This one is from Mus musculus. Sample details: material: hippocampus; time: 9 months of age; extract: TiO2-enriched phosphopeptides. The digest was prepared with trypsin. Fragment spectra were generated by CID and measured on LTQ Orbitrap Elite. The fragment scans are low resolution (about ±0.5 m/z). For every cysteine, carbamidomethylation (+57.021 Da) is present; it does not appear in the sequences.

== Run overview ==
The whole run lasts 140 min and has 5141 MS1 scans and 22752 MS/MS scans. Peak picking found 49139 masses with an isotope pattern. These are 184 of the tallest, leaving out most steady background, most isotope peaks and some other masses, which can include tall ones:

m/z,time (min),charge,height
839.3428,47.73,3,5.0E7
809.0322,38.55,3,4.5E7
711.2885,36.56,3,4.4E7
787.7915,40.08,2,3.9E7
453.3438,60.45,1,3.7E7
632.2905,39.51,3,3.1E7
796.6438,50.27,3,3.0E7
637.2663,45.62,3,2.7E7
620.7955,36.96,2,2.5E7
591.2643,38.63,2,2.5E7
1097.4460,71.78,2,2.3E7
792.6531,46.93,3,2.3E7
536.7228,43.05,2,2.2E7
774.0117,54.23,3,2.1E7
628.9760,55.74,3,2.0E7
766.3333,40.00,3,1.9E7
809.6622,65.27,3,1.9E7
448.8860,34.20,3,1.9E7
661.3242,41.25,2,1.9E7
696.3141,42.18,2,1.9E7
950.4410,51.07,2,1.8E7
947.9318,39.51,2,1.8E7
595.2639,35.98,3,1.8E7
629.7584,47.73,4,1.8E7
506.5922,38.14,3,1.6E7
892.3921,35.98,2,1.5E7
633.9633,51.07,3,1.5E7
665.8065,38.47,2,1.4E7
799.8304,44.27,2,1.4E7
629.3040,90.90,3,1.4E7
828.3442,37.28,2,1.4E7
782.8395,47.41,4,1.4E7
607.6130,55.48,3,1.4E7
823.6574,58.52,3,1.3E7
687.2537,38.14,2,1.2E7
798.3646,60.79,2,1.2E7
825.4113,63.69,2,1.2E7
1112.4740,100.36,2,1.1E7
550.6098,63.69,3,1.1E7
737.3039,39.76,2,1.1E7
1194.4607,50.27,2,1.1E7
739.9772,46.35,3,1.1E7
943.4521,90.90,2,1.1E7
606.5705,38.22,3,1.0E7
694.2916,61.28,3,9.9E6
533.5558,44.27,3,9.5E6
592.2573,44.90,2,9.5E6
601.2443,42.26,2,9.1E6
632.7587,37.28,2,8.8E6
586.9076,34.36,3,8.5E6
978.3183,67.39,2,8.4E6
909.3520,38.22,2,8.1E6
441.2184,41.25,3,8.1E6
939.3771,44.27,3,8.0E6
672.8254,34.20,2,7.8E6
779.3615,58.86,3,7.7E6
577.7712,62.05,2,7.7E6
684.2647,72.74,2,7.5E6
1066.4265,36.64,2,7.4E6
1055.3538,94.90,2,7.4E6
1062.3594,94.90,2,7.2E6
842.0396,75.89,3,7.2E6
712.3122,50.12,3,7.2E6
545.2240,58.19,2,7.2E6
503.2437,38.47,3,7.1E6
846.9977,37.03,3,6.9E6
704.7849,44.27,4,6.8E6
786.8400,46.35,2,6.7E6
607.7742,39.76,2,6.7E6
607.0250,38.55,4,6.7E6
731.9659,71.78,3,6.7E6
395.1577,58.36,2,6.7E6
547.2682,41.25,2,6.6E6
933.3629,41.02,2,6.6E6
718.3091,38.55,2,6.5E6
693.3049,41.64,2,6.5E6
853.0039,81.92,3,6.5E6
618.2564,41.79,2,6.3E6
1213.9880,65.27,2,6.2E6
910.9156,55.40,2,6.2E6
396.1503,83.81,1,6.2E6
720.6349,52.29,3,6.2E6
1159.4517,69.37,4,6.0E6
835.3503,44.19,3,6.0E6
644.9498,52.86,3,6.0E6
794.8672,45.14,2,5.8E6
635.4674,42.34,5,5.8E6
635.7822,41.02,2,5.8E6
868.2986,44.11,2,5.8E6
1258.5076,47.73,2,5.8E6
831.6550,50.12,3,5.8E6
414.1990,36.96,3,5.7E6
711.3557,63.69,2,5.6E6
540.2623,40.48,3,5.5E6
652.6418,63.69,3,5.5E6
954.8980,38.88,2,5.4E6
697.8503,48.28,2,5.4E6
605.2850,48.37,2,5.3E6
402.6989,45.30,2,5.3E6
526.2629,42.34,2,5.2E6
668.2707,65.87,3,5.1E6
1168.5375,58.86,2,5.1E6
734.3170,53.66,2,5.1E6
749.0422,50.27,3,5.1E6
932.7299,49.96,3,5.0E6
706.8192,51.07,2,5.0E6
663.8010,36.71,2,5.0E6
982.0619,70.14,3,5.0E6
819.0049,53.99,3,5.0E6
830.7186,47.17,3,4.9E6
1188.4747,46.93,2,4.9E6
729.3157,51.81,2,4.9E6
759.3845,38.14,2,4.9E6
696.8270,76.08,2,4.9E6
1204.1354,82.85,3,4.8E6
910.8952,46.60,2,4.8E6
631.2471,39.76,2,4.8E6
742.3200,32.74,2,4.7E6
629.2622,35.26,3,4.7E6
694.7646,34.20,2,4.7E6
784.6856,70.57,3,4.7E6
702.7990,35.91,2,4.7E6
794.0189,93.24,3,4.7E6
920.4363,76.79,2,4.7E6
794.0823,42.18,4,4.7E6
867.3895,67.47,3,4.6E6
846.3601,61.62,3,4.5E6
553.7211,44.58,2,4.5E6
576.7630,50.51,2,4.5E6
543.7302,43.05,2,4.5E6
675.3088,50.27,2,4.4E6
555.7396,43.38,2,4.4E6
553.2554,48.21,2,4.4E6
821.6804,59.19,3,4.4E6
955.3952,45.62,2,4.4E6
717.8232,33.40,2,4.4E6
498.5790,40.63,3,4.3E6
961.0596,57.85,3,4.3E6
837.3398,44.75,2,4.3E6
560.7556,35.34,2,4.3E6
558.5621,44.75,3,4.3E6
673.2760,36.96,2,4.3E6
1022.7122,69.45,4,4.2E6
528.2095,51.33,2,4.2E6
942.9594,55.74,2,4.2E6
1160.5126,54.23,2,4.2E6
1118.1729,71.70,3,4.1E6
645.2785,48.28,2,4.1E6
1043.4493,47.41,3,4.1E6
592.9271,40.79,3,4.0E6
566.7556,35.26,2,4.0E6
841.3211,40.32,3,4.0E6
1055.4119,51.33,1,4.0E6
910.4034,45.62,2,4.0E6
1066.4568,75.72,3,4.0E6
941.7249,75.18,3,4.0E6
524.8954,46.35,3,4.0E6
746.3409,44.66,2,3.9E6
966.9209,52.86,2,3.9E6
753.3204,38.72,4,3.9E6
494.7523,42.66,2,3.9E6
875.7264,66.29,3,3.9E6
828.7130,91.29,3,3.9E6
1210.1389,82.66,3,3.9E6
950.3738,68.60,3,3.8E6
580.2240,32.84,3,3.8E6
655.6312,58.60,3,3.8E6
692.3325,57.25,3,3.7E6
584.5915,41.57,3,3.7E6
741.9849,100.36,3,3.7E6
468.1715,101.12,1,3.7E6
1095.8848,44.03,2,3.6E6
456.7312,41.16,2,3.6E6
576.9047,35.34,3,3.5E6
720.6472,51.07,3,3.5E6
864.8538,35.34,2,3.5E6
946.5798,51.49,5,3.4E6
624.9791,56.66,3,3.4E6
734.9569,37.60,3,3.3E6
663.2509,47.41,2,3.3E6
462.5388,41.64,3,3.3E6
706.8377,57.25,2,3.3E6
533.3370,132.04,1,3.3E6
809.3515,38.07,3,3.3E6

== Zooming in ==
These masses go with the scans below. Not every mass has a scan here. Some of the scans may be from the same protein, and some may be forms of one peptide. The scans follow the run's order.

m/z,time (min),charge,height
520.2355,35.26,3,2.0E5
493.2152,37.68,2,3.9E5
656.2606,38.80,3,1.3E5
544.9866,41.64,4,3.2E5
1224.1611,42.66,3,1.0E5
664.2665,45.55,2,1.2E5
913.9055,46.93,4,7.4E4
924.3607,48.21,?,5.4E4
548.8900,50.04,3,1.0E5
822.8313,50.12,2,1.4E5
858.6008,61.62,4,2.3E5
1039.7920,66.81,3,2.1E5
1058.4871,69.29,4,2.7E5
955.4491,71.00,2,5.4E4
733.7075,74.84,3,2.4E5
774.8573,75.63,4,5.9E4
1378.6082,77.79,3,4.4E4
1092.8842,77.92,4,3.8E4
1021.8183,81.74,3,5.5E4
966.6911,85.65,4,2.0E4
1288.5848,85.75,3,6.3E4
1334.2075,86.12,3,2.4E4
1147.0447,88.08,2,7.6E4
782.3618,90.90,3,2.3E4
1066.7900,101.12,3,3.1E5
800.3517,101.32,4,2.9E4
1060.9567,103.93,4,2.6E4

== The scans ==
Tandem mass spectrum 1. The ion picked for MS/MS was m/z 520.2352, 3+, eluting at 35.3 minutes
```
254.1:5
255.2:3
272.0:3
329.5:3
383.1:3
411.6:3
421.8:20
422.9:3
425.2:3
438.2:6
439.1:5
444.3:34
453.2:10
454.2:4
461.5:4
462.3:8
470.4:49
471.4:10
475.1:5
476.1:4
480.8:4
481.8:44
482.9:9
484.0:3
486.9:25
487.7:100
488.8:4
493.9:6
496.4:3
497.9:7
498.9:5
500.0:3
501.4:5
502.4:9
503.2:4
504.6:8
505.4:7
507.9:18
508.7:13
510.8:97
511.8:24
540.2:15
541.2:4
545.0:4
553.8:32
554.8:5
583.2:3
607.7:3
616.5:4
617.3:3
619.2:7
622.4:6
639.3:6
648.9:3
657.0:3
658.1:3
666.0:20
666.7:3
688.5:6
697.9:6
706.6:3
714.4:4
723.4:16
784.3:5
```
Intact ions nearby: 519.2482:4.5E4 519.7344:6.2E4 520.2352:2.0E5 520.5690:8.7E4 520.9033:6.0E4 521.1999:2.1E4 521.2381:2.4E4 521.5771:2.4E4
First choice: IDSHPS[Phospho]PSHSSTVK
Assignment confidence: low, 55%
Other candidates: IDSHPSPSHSS[Phospho]TVK [very low, 15%]; IDSHPSPSHS[Phospho]STVK [very low, 10%]; IDSHPSPSHSST[Phospho]VK [very low, 10%]
Positional isomers that this scan does not fully resolve.
Fragment annotation (first sequence): 421.8: y8++, 444.3: y12+++, 453.2: b4+, 454.2: b4+ M+1, 487.7: parent-H3PO4+++, 510.8: b9-H2O++, 553.8: y10++, 619.2: b6-H3PO4+, 666.0: y12++, 723.4: y13++

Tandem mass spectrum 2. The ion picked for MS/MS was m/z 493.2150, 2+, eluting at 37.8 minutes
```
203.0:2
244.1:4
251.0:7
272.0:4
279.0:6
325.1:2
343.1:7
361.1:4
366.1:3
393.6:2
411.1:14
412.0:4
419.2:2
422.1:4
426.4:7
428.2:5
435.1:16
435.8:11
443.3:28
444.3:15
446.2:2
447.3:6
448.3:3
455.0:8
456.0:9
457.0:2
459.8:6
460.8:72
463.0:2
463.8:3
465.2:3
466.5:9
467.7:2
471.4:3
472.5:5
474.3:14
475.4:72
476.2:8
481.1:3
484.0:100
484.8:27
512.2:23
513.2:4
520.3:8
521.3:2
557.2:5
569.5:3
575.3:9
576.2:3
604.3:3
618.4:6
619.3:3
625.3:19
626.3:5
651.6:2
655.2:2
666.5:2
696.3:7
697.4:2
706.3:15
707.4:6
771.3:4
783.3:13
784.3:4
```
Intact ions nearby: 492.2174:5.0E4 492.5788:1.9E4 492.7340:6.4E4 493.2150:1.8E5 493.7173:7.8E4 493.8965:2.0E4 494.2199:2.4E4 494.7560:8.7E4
First choice: RSS[Phospho]ERDR
Assignment confidence: low, 45%
Other candidates: RS[Phospho]SERDR [very low, 10%]
Positional isomers that this scan does not fully resolve.
Fragment annotation (first sequence): 244.1: b2+, 411.1: b3+, 412.0: b3+ M+1, 428.2: y3-H2O+, 446.2: y3+, 484.0: parent-H2O++, 512.2: a4+, 557.2: y4-H2O+, 575.3: y4+, 576.2: y4+ M+1, 696.3: b5+, 697.4: b5+ M+1, 783.3: a6+

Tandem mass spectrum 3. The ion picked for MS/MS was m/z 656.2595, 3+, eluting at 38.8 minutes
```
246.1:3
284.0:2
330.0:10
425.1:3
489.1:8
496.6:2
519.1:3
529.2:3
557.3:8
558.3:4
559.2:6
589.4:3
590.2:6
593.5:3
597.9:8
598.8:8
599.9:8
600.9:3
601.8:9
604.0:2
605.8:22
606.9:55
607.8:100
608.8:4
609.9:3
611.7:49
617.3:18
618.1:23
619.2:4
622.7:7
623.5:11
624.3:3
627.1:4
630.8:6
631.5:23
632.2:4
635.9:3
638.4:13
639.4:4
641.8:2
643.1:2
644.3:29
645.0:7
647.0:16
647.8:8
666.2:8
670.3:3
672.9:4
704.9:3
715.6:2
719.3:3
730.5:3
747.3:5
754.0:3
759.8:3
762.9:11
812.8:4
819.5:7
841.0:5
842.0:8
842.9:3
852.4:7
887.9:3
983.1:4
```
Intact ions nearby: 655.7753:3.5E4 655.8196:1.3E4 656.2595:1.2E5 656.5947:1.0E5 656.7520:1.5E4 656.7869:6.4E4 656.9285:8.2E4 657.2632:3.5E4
First choice: EAELSHPSS[Phospho]DSEENEAR
Assignment confidence: low, 40%
Other candidates: EAELSHPS[Phospho]SDSEENEAR [very low, 30%]; EAELSHPSSDS[Phospho]EENEAR [very low, 20%]
Positional isomers that this scan does not fully resolve.
Fragment annotation (first sequence): 246.1: y2+, 330.0: b3+, 425.1: b4-H2O+, 489.1: y4+, 601.8: y11-H3PO4++ or b11-H2O++, 618.1: y5+, 619.2: y5+ M+1, 623.5: parent-H3PO4+++, 719.3: y12++, 762.9: y13++

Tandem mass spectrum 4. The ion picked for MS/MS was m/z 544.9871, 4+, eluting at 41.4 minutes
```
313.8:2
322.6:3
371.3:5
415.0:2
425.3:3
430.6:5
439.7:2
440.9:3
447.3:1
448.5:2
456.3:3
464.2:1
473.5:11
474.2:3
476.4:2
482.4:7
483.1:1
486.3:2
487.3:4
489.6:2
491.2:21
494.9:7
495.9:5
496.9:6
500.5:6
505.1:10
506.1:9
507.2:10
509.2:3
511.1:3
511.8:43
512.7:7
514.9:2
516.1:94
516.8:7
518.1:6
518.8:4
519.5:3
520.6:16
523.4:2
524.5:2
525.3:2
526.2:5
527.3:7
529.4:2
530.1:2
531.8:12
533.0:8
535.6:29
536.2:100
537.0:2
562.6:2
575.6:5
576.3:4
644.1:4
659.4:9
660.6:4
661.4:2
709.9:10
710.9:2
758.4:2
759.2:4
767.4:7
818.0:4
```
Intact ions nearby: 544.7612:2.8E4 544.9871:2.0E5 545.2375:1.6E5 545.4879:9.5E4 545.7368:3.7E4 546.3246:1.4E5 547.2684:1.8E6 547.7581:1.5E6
First choice: REEQTDTSDGES[Phospho]VTHHIR
Assignment confidence: low, 60%
Other candidates: REEQTDTSDGESVT[Phospho]HHIR [very low, 25%]; REEQTDTS[Phospho]DGESVTHHIR [very low, 15%]
Positional isomers that this scan does not fully resolve.
Fragment annotation (first sequence): 425.3: y3+, 520.6: parent-H3PO4++++, 531.8: b9++, 659.4: y11++ or b12-H3PO4++, 709.9: y12++, 767.4: y13++

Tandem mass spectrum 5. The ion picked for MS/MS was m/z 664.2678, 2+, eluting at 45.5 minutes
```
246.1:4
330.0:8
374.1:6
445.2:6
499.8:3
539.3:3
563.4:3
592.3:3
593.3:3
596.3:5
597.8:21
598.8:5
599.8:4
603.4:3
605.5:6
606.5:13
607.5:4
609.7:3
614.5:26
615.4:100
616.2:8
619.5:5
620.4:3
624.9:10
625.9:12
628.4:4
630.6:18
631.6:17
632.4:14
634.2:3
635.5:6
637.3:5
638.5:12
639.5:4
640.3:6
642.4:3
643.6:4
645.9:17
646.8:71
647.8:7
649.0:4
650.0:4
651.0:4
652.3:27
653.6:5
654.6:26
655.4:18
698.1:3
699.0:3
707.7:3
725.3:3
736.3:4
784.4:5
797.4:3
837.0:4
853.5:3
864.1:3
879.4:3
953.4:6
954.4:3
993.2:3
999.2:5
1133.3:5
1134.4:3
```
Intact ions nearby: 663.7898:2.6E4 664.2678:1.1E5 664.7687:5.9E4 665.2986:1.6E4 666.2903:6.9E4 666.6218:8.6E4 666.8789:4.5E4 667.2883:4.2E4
First choice: GHGGS[Phospho]FIQECR
Assignment confidence: high, 98%
Fragment annotation: 592.3: y4+, 615.4: parent-H3PO4++, 638.5: b7-H3PO4+, 639.5: b7-H3PO4+ M+1, 736.3: b7+, 1133.3: y9+, 1134.4: y9+ M+1

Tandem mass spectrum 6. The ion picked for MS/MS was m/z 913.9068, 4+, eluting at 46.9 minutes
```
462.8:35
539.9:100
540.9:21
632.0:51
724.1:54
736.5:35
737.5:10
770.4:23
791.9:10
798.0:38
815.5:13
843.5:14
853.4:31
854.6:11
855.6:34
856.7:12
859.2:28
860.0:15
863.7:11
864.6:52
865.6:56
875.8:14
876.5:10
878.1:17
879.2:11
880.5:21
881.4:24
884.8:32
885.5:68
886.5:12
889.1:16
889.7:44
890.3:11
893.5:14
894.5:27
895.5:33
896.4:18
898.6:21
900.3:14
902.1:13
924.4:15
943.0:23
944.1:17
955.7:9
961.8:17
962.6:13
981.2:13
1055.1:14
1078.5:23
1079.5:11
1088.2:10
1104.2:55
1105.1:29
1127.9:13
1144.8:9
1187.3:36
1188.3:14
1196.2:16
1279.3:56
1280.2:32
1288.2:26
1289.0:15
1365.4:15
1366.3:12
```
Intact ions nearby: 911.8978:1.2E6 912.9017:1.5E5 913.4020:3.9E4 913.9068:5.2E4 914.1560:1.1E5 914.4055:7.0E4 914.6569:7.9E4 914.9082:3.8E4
First choice: RDS[Phospho]DM[Oxidation]ASHIQQPGGHGNPGPAPSPSPGPGPGPGASER
Assignment confidence: low, 45%
Other candidates: RDSDM[Oxidation]AS[Phospho]HIQQPGGHGNPGPAPSPSPGPGPGPGASER [low, 40%]
Positional isomers that this scan does not fully resolve.
Fragment annotation (first sequence): 462.8: y10++, 539.9: y12++, 632.0: y14++, 724.1: y16++, 736.5: b21+++, 770.4: y8+, 798.0: b23+++, 859.2: b7+, 860.0: b7+ M+1, 884.8: y20++, 889.7: parent-H3PO4++++, 924.4: y10+, 981.2: y11+, 1055.1: b21-H3PO4++, 1078.5: y12+, 1079.5: y12+ M+1, 1104.2: b21++, 1144.8: y26++, 1196.2: b23++, 1288.2: b25++, 1365.4: b11+ or b27++

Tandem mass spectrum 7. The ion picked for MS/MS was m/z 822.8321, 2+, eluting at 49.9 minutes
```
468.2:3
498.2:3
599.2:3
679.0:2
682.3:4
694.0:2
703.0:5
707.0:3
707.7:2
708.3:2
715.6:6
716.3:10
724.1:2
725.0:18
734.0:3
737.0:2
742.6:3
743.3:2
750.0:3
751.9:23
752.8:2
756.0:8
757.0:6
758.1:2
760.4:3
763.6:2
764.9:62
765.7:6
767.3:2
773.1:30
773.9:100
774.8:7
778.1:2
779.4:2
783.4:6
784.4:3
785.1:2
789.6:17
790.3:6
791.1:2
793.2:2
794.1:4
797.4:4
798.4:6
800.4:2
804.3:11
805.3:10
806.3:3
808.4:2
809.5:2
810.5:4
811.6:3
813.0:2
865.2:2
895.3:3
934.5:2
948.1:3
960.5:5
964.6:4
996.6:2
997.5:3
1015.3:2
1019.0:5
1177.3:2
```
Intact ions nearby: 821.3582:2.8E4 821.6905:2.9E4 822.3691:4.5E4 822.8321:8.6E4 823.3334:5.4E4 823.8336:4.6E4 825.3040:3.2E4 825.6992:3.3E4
First choice: DRLITT[Phospho]DS[Phospho]DGTYK
Assignment confidence: medium, 80%
Other candidates: DRLIT[Phospho]TDS[Phospho]DGTYK [very low, 15%]
Positional isomers that this scan does not fully resolve.
Fragment annotation (first sequence): 468.2: y4+, 498.2: b4+, 599.2: b5+, 682.3: b6-H3PO4+, 716.3: y12-H3PO4++, 764.9: y12++, 767.3: y7-H3PO4+, 773.9: parent-H3PO4++, 797.4: b7-H3PO4+, 865.2: y7+, 895.3: b7+

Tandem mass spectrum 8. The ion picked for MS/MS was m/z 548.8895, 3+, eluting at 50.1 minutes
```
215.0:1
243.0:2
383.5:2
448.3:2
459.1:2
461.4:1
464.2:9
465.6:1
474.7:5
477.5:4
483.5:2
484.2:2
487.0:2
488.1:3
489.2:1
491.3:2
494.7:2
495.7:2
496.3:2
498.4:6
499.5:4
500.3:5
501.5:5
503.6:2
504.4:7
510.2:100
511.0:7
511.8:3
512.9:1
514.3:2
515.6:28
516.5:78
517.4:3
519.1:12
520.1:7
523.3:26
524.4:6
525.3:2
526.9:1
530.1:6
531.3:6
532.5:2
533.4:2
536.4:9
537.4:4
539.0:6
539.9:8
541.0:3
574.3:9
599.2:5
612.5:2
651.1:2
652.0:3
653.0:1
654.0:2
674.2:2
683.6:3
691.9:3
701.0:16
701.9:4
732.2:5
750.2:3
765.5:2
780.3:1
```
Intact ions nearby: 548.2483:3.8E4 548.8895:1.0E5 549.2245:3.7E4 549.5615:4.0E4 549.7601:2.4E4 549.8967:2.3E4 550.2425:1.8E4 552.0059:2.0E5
First choice: DRLITT[Phospho]DSDGT[Phospho]YK
Assignment confidence: low, 45%
Other candidates: DRLITT[Phospho]DSDGTY[Phospho]K [very low, 15%]; DRLITTDS[Phospho]DGT[Phospho]YK [very low, 15%]; DRLIT[Phospho]TDSDGT[Phospho]YK [very low, 5%]
Positional isomers that this scan does not fully resolve.
Fragment annotation (first sequence): 448.3: b7++, 474.7: y8-H3PO4++, 491.3: y3+, 498.4: b4+, 500.3: b9-H3PO4++, 516.5: parent-H3PO4+++, 574.3: y9++, 701.0: b12-H3PO4++

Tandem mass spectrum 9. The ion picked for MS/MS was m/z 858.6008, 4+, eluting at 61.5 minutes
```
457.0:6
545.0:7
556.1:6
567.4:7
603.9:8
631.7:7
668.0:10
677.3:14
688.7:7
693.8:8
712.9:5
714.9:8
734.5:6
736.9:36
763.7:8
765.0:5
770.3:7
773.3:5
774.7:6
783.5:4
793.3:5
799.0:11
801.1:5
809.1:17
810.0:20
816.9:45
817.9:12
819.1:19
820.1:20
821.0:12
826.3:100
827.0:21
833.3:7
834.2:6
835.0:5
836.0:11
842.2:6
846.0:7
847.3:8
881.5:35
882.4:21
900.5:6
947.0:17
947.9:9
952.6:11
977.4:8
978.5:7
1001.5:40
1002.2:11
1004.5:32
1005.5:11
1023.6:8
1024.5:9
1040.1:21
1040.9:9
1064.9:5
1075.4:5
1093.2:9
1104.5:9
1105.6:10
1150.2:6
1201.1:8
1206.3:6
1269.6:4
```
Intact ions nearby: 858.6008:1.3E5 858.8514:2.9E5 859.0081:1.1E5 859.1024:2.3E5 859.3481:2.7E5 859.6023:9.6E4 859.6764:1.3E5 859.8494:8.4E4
First choice: VPTEEEDGS[Phospho]SLEADMECPNQRPTESSDVDK
Assignment confidence: low, 40%
Other candidates: VPT[Phospho]EEEDGSSLEADMECPNQRPTESSDVDK [very low, 35%]; VPTEEEDGSS[Phospho]LEADMECPNQRPTESSDVDK [very low, 25%]
Positional isomers that this scan does not fully resolve.
Fragment annotation (first sequence): 567.4: y10++, 736.9: y19+++ or y13++, 816.9: y14++, 827.0: b15-H2O++, 836.0: b15++, 881.5: y15++, 900.5: b16++, 947.0: y16++, 977.4: y9+, 1004.5: y17++, 1024.5: b9+, 1040.1: y18++, 1104.5: y19++

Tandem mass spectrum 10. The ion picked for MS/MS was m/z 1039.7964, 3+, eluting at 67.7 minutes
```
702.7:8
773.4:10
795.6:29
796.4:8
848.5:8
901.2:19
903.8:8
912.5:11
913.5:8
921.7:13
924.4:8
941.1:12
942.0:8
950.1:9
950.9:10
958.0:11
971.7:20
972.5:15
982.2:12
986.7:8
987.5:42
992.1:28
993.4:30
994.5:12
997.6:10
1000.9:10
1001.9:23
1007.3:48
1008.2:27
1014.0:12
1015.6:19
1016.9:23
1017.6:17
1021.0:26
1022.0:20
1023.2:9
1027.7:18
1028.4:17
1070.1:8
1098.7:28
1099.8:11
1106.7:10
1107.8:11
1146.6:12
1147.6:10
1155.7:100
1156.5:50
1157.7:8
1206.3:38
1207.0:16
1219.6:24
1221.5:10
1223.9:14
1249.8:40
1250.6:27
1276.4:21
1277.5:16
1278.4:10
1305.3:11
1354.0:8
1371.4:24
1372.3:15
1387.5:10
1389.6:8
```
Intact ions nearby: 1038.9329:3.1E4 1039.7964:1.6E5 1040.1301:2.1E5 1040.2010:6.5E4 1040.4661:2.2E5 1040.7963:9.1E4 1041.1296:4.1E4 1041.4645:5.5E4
First choice: SASMNESTPTGITDHIAQGPEPNLEES[Phospho]PK
Assignment confidence: fairly high, 90%
Fragment annotation: 848.5: b17-H2O++, 921.7: b18++, 950.1: b19++, 971.7: y17++, 987.5: y27+++, 993.4: y8+, 994.5: y8+ M+1, 1007.3: parent-H3PO4+++, 1155.7: y21++, 1206.3: y22++, 1219.6: y10+, 1249.8: y23++, 1276.4: y11+, 1354.0: b26++, 1371.4: y25++, 1387.5: y12-NH3+ or y26-H3PO4++

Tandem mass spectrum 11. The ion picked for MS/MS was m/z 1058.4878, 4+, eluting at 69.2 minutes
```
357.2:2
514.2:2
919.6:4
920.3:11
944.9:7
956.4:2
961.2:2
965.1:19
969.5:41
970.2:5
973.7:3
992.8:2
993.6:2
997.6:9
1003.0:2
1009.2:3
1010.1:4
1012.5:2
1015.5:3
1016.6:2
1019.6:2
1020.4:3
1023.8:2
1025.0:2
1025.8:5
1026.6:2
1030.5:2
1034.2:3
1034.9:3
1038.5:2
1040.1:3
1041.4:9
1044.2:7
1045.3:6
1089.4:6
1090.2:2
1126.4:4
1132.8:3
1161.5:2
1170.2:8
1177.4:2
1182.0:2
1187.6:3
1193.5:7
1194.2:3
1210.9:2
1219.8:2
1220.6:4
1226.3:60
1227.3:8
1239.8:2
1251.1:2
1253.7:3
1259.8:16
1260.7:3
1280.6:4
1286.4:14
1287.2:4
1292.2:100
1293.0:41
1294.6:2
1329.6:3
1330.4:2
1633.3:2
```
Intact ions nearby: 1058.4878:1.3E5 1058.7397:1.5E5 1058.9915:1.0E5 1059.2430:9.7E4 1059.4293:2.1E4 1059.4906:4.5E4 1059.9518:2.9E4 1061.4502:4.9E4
First choice: ENIPT[Phospho]PALEPQTTVIHNPDGNKESTESSNTTIEDEDVK via the M+1 peak
Assignment confidence: very low, 25%
Other candidates: ENIPTPALEPQT[Phospho]TVIHNPDGNKESTESSNTTIEDEDVK via the M+1 peak [very low, 10%]; ENIPTPALEPQTT[Phospho]VIHNPDGNKESTESSNTTIEDEDVK via the M+1 peak [very low, 10%]; ENIPTPALEPQTTVIHNPDGNKESTESS[Phospho]NTTIEDEDVK via the M+1 peak [very low, 10%]
Positional isomers that this scan does not fully resolve.
Fragment annotation (first sequence): 357.2: b3+, 919.6: b17-H3PO4++, 920.3: y25+++, 965.1: b26+++, 1025.8: b19-H3PO4++, 1259.8: y34+++, 1286.4: y35-H2O+++ or y35-NH3+++, 1292.2: y35+++

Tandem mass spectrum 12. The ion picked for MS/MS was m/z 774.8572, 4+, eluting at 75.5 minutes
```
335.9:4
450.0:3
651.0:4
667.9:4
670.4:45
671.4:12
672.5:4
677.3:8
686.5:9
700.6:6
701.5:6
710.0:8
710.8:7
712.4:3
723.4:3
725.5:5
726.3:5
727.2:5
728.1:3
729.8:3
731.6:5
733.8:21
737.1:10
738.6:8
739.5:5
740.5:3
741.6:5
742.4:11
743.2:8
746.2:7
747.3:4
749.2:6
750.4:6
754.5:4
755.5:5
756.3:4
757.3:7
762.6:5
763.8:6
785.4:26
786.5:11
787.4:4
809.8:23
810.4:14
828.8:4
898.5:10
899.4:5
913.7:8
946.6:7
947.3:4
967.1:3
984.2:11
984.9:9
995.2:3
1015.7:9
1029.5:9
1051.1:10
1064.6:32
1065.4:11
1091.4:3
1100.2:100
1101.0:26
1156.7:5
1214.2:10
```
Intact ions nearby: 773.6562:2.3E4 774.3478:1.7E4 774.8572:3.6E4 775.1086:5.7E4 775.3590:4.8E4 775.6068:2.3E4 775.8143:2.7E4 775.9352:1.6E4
First choice: VCGHDTDIMNRDVVIVESSKVDGVS[Phospho]ER
Assignment confidence: medium, 80%
Fragment annotation: 670.4: b6+, 671.4: b6+ M+1, 686.5: y12++, 710.0: b19+++, 733.8: y19+++ or y13-H2O++, 742.4: y6+, 785.4: b7+, 786.5: b7+ M+1, 809.8: y21+++, 898.5: b8+, 1029.5: b9+, 1051.1: y19-H3PO4++, 1064.6: b19++, 1100.2: y19++, 1156.7: y20++, 1214.2: y21++

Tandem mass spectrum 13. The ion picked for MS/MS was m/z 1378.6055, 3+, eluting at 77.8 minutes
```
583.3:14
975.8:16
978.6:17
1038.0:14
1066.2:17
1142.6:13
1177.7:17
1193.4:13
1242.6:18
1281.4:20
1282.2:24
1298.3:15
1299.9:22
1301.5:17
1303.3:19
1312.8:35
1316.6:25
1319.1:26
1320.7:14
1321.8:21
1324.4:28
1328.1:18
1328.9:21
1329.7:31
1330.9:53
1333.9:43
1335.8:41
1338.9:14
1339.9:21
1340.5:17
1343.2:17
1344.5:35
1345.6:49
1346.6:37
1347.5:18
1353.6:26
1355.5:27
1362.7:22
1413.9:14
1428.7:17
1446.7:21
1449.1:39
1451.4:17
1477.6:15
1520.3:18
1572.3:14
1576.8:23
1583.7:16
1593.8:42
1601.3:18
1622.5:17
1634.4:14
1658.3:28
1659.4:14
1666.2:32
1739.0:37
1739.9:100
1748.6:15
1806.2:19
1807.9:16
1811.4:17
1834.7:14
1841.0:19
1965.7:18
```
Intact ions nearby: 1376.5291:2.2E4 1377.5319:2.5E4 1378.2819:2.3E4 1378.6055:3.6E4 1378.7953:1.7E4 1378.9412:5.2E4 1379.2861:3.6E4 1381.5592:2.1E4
First choice: not identified

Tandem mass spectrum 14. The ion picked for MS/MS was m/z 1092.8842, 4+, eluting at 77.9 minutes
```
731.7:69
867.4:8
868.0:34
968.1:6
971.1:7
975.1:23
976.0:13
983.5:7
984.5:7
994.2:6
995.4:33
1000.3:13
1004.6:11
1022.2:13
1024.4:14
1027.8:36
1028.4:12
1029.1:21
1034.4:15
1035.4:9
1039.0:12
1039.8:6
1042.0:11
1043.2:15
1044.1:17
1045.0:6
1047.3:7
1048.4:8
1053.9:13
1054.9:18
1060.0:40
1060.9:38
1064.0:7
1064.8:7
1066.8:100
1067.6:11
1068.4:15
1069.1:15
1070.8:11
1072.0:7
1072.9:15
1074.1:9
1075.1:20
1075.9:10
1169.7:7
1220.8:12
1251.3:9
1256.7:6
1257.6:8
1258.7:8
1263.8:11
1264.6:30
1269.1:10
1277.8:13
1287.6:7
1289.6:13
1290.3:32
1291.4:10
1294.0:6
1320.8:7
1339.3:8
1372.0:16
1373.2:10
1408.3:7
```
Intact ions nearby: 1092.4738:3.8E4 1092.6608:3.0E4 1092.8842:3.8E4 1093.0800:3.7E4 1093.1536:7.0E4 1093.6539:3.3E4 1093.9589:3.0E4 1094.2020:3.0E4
First choice: none found

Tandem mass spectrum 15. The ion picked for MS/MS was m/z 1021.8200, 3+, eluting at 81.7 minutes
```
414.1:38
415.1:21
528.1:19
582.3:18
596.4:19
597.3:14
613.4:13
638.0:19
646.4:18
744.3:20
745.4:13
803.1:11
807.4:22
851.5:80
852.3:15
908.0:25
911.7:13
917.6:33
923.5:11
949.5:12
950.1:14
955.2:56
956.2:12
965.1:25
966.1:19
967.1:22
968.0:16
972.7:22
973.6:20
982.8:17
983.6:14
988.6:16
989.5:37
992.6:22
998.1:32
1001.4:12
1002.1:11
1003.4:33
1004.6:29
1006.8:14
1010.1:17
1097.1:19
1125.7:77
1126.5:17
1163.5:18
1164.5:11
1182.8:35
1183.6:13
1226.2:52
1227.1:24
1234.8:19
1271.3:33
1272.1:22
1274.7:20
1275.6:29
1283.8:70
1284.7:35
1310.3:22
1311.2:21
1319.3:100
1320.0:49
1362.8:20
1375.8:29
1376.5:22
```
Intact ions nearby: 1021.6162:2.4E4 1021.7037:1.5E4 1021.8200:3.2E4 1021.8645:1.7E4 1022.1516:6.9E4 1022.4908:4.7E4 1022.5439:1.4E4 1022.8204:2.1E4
First choice: SLLLADSNGYTNLPDVVQPSHS[Phospho]PTENSK
Assignment confidence: medium, 65%
Other candidates: SLLLADSNGYTNLPDVVQPSHSPTENS[Phospho]K [very low, 15%]; SLLLADSNGYTNLPDVVQPS[Phospho]HSPTENSK [very low, 10%]; SLLLADSNGYTNLPDVVQPSHSPT[Phospho]ENSK [very low, 5%]
Positional isomers that this scan does not fully resolve.
Fragment annotation (first sequence): 582.3: y10++, 613.4: b6+, 646.4: y11++, 744.3: y7-H3PO4+, 803.1: y14++, 851.5: y15++, 908.0: y16++, 917.6: y25+++, 955.2: y26+++, 965.1: y17++, 989.5: parent-H3PO4+++, 1097.1: y19++, 1125.7: y20++, 1163.5: y10+, 1164.5: y10+ M+1, 1182.8: y21++, 1226.2: y22++, 1234.8: y23-H3PO4++ or b23-H2O++, 1283.8: y23++, 1319.3: y24++, 1362.8: b13+, 1375.8: y25++

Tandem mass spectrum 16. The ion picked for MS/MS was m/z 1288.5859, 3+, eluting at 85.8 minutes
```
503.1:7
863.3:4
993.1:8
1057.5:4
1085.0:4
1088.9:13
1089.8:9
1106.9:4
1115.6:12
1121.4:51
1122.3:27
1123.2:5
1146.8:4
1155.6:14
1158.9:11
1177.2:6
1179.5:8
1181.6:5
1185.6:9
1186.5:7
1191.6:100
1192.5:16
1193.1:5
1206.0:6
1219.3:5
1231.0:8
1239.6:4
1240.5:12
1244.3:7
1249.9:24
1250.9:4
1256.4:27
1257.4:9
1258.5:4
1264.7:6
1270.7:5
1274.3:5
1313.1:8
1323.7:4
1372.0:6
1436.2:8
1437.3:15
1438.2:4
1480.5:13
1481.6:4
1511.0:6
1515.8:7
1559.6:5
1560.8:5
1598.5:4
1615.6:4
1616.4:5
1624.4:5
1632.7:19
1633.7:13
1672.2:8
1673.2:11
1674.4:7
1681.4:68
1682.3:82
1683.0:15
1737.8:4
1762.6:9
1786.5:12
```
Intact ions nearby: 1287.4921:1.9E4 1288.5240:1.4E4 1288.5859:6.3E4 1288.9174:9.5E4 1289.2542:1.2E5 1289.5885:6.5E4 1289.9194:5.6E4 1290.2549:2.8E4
Relative to scan 10, this peptide measures about 746.37 Da heavier. Recurring here: scan 10's y21++, y22++ and y23++.
First choice: YEPIPFSASMNESTPTGITDHIAQGPEPNLEES[Phospho]PK
Assignment confidence: high, 98%
Fragment annotation: 503.1: b4+, 1088.9: y30+++ or y31-H3PO4+++, 1121.4: y31+++ or y10-H3PO4+, 1155.6: y21++, 1158.9: y32+++ or y33-H3PO4+++, 1191.6: y33+++, 1206.0: y22++, 1240.5: y23-H2O++, 1249.9: y23++, 1256.4: parent-H3PO4+++, 1436.2: b27++, 1480.5: y27++, 1515.8: y28++, 1598.5: b30++, 1632.7: y30++ or y31-H3PO4++, 1672.2: y31-H2O++, 1681.4: y31++, 1786.5: y33++

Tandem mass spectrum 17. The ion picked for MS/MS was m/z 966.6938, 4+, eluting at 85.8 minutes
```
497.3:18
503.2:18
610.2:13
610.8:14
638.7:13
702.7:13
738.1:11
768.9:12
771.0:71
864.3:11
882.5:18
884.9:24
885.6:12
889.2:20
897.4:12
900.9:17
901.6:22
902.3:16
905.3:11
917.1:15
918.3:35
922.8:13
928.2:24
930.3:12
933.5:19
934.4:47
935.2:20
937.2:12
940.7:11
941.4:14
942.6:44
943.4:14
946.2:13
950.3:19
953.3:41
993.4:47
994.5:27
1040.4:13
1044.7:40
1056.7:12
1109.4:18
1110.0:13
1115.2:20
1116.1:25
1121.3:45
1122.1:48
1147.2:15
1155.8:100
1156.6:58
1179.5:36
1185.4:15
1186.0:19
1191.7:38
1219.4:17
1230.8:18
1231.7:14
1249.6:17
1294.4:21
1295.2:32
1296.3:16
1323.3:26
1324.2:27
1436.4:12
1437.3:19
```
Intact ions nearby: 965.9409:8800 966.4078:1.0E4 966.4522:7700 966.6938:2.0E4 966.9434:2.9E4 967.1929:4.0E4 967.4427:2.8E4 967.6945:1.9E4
The same neutral mass as scan 16, at another charge and at about the same time. Recurring here: that scan's b4+, b27++, y21++, y23++ and y33+++.
First choice: YEPIPFSASMNESTPTGITDHIAQGPEPNLEES[Phospho]PK
Assignment confidence: fairly high, 90%
Fragment annotation: 503.2: b4+, 771.0: y21+++, 905.3: b8+ or b17++, 942.6: parent-H3PO4++++, 993.4: y8+, 994.5: y8+ M+1, 1056.7: y19++, 1121.3: y31+++, 1155.8: y21++, 1191.7: y33+++, 1219.4: y10+, 1230.8: b23++, 1249.6: y23++, 1323.3: b25++, 1436.4: b27++

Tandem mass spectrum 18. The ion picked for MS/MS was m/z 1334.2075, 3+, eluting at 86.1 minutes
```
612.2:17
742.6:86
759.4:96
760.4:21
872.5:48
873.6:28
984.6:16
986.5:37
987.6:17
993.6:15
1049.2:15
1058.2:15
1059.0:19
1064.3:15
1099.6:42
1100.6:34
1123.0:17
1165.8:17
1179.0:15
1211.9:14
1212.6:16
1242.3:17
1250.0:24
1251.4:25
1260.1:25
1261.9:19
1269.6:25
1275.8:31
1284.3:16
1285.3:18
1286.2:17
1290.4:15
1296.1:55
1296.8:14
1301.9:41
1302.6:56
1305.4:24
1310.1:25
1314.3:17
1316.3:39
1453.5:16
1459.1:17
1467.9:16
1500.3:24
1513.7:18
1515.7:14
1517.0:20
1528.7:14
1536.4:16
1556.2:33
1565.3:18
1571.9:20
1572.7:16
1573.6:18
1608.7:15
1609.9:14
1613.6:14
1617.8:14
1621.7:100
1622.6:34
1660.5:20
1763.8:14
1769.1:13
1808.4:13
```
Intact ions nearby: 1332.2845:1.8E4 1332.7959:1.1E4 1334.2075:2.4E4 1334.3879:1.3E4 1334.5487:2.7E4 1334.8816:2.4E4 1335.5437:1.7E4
First choice: DETEYEYS[Phospho]GSEEEEEENDSGEPSSILNLPGESTLR
Assignment confidence: low, 45%
Other candidates: DETEYEYSGS[Phospho]EEEEEENDSGEPSSILNLPGESTLR [very low, 25%]; DET[Phospho]EYEYSGSEEEEEENDSGEPSSILNLPGESTLR [very low, 10%]
Positional isomers that this scan does not fully resolve.
Fragment annotation (first sequence): 742.6: y14++, 759.4: y7+, 760.4: y7+ M+1, 872.5: y8+, 873.6: y8+ M+1, 984.6: y19-H2O++, 986.5: y9+, 987.6: y9+ M+1, 993.6: y19++, 1058.2: y20++, 1099.6: y10+, 1100.6: y10+ M+1, 1123.0: b18++ or y21++, 1212.6: y11+, 1301.9: parent-H3PO4+++, 1302.6: b23-H3PO4++, 1316.3: y24++, 1459.1: b26-H3PO4++, 1536.4: y28++, 1556.2: b27-H2O++, 1565.3: b27++, 1617.8: y29++, 1621.7: b28++, 1763.8: y31++, 1808.4: b33-H3PO4++

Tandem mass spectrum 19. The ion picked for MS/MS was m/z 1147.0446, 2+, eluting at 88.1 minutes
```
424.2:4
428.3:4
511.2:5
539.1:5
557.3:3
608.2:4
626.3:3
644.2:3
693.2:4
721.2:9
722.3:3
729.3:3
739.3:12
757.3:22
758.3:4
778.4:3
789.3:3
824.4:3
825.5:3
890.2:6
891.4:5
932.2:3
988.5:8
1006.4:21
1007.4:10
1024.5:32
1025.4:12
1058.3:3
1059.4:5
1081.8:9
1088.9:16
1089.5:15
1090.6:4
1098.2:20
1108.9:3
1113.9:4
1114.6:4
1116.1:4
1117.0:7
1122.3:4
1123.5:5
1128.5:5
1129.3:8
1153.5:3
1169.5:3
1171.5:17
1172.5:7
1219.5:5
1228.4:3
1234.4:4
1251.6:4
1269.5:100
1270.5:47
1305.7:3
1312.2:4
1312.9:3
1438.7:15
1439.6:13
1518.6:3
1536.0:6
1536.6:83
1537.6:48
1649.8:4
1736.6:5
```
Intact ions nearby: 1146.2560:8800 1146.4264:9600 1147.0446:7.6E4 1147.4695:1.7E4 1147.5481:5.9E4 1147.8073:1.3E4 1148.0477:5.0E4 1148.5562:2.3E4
First choice: EAGALDSLPGIPLATS[Phospho]SEDLEK
Assignment confidence: low, 40%
Other candidates: EAGALDSLPGIPLATSS[Phospho]EDLEK [very low, 35%]; EAGALDSLPGIPLAT[Phospho]SSEDLEK [very low, 15%]
Positional isomers that this scan does not fully resolve.
Fragment annotation (first sequence): 424.2: b5-H2O+, 539.1: b6-H2O+, 557.3: b6+, 644.2: b7+, 729.3: a8+, 739.3: b8-H2O+, 757.3: b8+, 758.3: b8+ M+1, 789.3: y7-H3PO4+, 988.5: y8+, 1006.4: b11-H2O+, 1007.4: b11-H2O+ M+1, 1024.5: b11+, 1025.4: b11+ M+1, 1059.4: y9+, 1098.2: parent-H3PO4++, 1171.5: y11-H3PO4+, 1172.5: y10+, 1251.6: y11-H2O+, 1269.5: y11+, 1270.5: y11+ M+1, 1305.7: b14+, 1438.7: y14-H3PO4+, 1439.6: y13+, 1518.6: y14-H2O+, 1536.6: y14+, 1537.6: y14+ M+1, 1649.8: y15+

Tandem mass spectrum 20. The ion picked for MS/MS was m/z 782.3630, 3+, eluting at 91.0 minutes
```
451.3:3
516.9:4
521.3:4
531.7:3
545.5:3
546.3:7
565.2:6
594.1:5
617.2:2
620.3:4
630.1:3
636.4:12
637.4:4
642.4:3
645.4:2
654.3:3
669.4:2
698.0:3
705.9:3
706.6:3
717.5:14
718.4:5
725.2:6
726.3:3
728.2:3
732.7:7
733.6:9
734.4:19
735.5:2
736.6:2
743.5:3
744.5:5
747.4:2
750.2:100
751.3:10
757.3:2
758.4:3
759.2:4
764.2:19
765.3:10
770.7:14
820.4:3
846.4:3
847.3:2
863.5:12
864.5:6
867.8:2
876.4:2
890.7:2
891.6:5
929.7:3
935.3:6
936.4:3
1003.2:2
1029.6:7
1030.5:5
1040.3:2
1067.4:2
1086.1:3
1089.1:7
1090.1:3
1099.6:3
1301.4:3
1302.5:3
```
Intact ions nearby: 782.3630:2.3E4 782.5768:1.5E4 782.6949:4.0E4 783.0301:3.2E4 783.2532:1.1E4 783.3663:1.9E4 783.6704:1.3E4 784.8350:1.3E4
First choice: LTS[Phospho]PDPEDPLSSYINANYIR
Assignment confidence: medium, 80%
Other candidates: LT[Phospho]SPDPEDPLSSYINANYIR [very low, 10%]
Positional isomers that this scan does not fully resolve.
Fragment annotation (first sequence): 451.3: y3+, 565.2: y4+, 594.1: b5+, 636.4: y5+, 637.4: y5+ M+1, 705.9: y12++, 750.2: y6+, 751.3: y6+ M+1, 820.4: b7+, 863.5: y7+, 864.5: y7+ M+1, 876.4: y15++, 935.3: b8+, 936.4: b8+ M+1

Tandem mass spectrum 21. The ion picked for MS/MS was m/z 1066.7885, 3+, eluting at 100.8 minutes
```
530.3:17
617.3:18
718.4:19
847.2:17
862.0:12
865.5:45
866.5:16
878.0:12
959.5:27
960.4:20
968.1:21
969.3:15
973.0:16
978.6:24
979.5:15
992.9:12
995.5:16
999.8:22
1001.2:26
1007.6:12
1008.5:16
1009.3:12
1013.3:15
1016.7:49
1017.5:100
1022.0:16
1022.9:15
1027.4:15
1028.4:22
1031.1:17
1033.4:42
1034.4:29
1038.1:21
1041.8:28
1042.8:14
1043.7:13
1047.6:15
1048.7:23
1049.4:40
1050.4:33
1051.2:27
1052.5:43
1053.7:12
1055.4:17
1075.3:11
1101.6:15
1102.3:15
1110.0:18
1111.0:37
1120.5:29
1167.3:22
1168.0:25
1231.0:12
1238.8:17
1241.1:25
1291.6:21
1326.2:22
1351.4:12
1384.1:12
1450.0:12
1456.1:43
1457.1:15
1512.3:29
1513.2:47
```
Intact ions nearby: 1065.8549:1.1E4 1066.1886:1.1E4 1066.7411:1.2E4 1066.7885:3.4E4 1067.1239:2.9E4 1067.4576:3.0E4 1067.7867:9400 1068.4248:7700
First choice: VYQTS[Phospho]PTDEDEEDDESSAAALFTSELLR
Assignment confidence: low, 60%
Other candidates: VY[Phospho]QTSPTDEDEEDDESSAAALFTSELLR [very low, 10%]; VYQT[Phospho]SPTDEDEEDDESSAAALFTSELLR [very low, 10%]; VYQTSPT[Phospho]DEDEEDDESSAAALFTSELLR [very low, 5%]
Positional isomers that this scan does not fully resolve.
Fragment annotation (first sequence): 530.3: y4+, 617.3: y5+, 718.4: y6+, 865.5: y7+, 866.5: y7+ M+1, 978.6: y8+, 979.5: y8+ M+1, 995.5: b17-H2O++, 1049.4: y9+ or y19++, 1075.3: b19++, 1111.0: b20++, 1120.5: y10+, 1167.3: b21++, 1241.1: b22++, 1291.6: b23++, 1326.2: b24-H2O++, 1456.1: b26++

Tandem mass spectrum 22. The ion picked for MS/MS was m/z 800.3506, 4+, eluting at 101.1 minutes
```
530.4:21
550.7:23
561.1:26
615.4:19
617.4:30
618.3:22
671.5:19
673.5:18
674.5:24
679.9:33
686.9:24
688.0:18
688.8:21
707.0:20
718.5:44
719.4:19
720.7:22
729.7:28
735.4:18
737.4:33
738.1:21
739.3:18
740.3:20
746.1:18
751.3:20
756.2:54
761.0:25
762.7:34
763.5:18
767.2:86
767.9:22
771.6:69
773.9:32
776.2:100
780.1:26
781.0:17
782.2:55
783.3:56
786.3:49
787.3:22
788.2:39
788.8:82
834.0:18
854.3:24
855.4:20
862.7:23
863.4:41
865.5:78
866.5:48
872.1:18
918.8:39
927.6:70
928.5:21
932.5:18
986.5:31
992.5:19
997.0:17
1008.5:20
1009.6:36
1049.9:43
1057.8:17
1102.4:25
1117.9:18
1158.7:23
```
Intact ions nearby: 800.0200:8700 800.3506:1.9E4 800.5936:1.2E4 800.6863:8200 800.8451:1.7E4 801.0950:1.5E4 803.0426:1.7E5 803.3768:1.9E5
First choice: VYQTS[Phospho]PTDEDEEDDESSAAALFTSELLR
Assignment confidence: medium, 65%
Other candidates: VYQT[Phospho]SPTDEDEEDDESSAAALFTSELLR [very low, 10%]; VYQTSPT[Phospho]DEDEEDDESSAAALFTSELLR [very low, 5%]; VYQTSPTDEDEEDDESS[Phospho]AAALFTSELLR [very low, 5%]
Positional isomers that this scan does not fully resolve.
Fragment annotation (first sequence): 530.4: y4+, 617.4: y5+, 718.5: y6+, 719.4: y6+ M+1, 756.2: b6+, 776.2: parent-H3PO4++++, 863.4: y16++, 865.5: y7+, 866.5: y7+ M+1, 927.6: y17++, 1049.9: y19++ or y9+, 1158.7: b21-H2O++

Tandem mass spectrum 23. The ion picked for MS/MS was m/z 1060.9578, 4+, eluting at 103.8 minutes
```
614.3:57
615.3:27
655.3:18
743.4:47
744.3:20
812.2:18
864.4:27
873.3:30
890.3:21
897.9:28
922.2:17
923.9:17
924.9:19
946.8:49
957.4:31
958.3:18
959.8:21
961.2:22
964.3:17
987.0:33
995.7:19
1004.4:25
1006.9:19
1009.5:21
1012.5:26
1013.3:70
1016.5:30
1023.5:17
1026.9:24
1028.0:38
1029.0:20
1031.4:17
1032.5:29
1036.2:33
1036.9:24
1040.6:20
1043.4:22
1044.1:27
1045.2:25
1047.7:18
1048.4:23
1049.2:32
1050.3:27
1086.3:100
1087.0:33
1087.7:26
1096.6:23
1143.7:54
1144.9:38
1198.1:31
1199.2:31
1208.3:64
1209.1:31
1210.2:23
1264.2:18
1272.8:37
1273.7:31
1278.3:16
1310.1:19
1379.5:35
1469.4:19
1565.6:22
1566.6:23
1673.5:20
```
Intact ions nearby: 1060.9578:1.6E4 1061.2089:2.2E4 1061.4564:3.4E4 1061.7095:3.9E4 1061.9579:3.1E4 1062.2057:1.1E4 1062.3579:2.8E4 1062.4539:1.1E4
First choice: DVAGASWGNVS[Phospho]GEEEEEEDGPAVLVEQLTDSAM[Oxidation]EPTGPSR
Assignment confidence: medium, 70%
Other candidates: DVAGAS[Phospho]WGNVSGEEEEEEDGPAVLVEQLTDSAM[Oxidation]EPTGPSR [very low, 15%]
Positional isomers that this scan does not fully resolve.
Fragment annotation (first sequence): 614.3: y6+, 615.3: y6+ M+1, 743.4: y7+, 873.3: y8-NH3+, 890.3: y8+, 923.9: y17++, 957.4: b10+, 958.3: b10+ M+1, 961.2: y9+, 1031.4: y10-NH3+, 1048.4: y10+, 1086.3: y21++, 1143.7: y22++, 1198.1: b23++, 1208.3: y23++, 1272.8: y24++

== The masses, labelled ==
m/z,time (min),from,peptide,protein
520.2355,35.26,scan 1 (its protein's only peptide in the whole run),IDSHPS[Phospho]PSHSSTVK (site uncertain),Thoc2 (rests on one peptide)
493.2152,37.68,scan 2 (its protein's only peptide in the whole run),RSS[Phospho]ERDR (only a guess),"Uncharacterized protein (Q3UUH9), if the peptide is right (rests on one peptide)"
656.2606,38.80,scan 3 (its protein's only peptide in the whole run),EAELSHPSS[Phospho]DSEENEAR (site uncertain),Trpm3 (rests on one peptide)
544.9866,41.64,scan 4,REEQTDTSDGES[Phospho]VTHHIR (site uncertain),Gnl1
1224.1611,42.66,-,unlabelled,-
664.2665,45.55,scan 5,GHGGS[Phospho]FIQECR,Prickle2
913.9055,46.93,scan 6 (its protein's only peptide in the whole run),RDS[Phospho]DM[Oxidation]ASHIQQPGGHGNPGPAPSPSPGPGPGPGASER (site uncertain),Slc7a10 (rests on one peptide)
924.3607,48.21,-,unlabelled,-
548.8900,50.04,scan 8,DRLITT[Phospho]DSDGT[Phospho]YK (site uncertain),Kiaa1549
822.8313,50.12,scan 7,DRLITT[Phospho]DS[Phospho]DGTYK (site uncertain),Kiaa1549
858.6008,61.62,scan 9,VPTEEEDGS[Phospho]SLEADMECPNQRPTESSDVDK (site uncertain),Hsph1
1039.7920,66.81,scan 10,SASMNESTPTGITDHIAQGPEPNLEES[Phospho]PK,Ociad1
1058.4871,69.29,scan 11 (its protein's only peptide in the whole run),ENIPT[Phospho]PALEPQTTVIHNPDGNKESTESSNTTIEDEDVK via the M+1 peak (only a guess),"Camk2d, if the peptide is right (rests on one peptide)"
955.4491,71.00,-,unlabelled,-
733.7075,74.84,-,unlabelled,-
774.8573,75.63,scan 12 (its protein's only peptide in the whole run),VCGHDTDIMNRDVVIVESSKVDGVS[Phospho]ER (uncertain),"Chaf1a, if the peptide is right (rests on one peptide)"
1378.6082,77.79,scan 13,unlabelled,-
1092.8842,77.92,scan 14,unlabelled,-
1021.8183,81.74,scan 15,SLLLADSNGYTNLPDVVQPSHS[Phospho]PTENSK (site uncertain),Mink1
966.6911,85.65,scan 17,YEPIPFSASMNESTPTGITDHIAQGPEPNLEES[Phospho]PK,Ociad1
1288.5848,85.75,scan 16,YEPIPFSASMNESTPTGITDHIAQGPEPNLEES[Phospho]PK,Ociad1
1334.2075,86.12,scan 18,DETEYEYS[Phospho]GSEEEEEENDSGEPSSILNLPGESTLR (only a guess),"Tnik, if the peptide is right"
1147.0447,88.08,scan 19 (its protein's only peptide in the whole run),EAGALDSLPGIPLATS[Phospho]SEDLEK (site uncertain),Gal (rests on one peptide)
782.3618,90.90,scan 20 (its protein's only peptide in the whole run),LTS[Phospho]PDPEDPLSSYINANYIR (site uncertain),Ptpn5 (rests on one peptide)
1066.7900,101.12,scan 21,VYQTS[Phospho]PTDEDEEDDESSAAALFTSELLR (site uncertain),Tnik
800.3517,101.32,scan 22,VYQTS[Phospho]PTDEDEEDDESSAAALFTSELLR (site uncertain),Tnik
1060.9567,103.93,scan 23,DVAGASWGNVS[Phospho]GEEEEEEDGPAVLVEQLTDSAM[Oxidation]EPTGPSR (site uncertain),Gnl1

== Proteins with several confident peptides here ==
- Scans 4 and 23: 2 peptides of Guanine nucleotide-binding protein-like 1 (Gnl1, P36916). These scans cover residues 44-61 and 314-353 of its 607 residues.
- Scans 10, 16 and 17: 2 peptides of OCIA domain-containing protein 1 (Ociad1, Q9CRD0). These scans cover residues 161-195 of its 247 residues.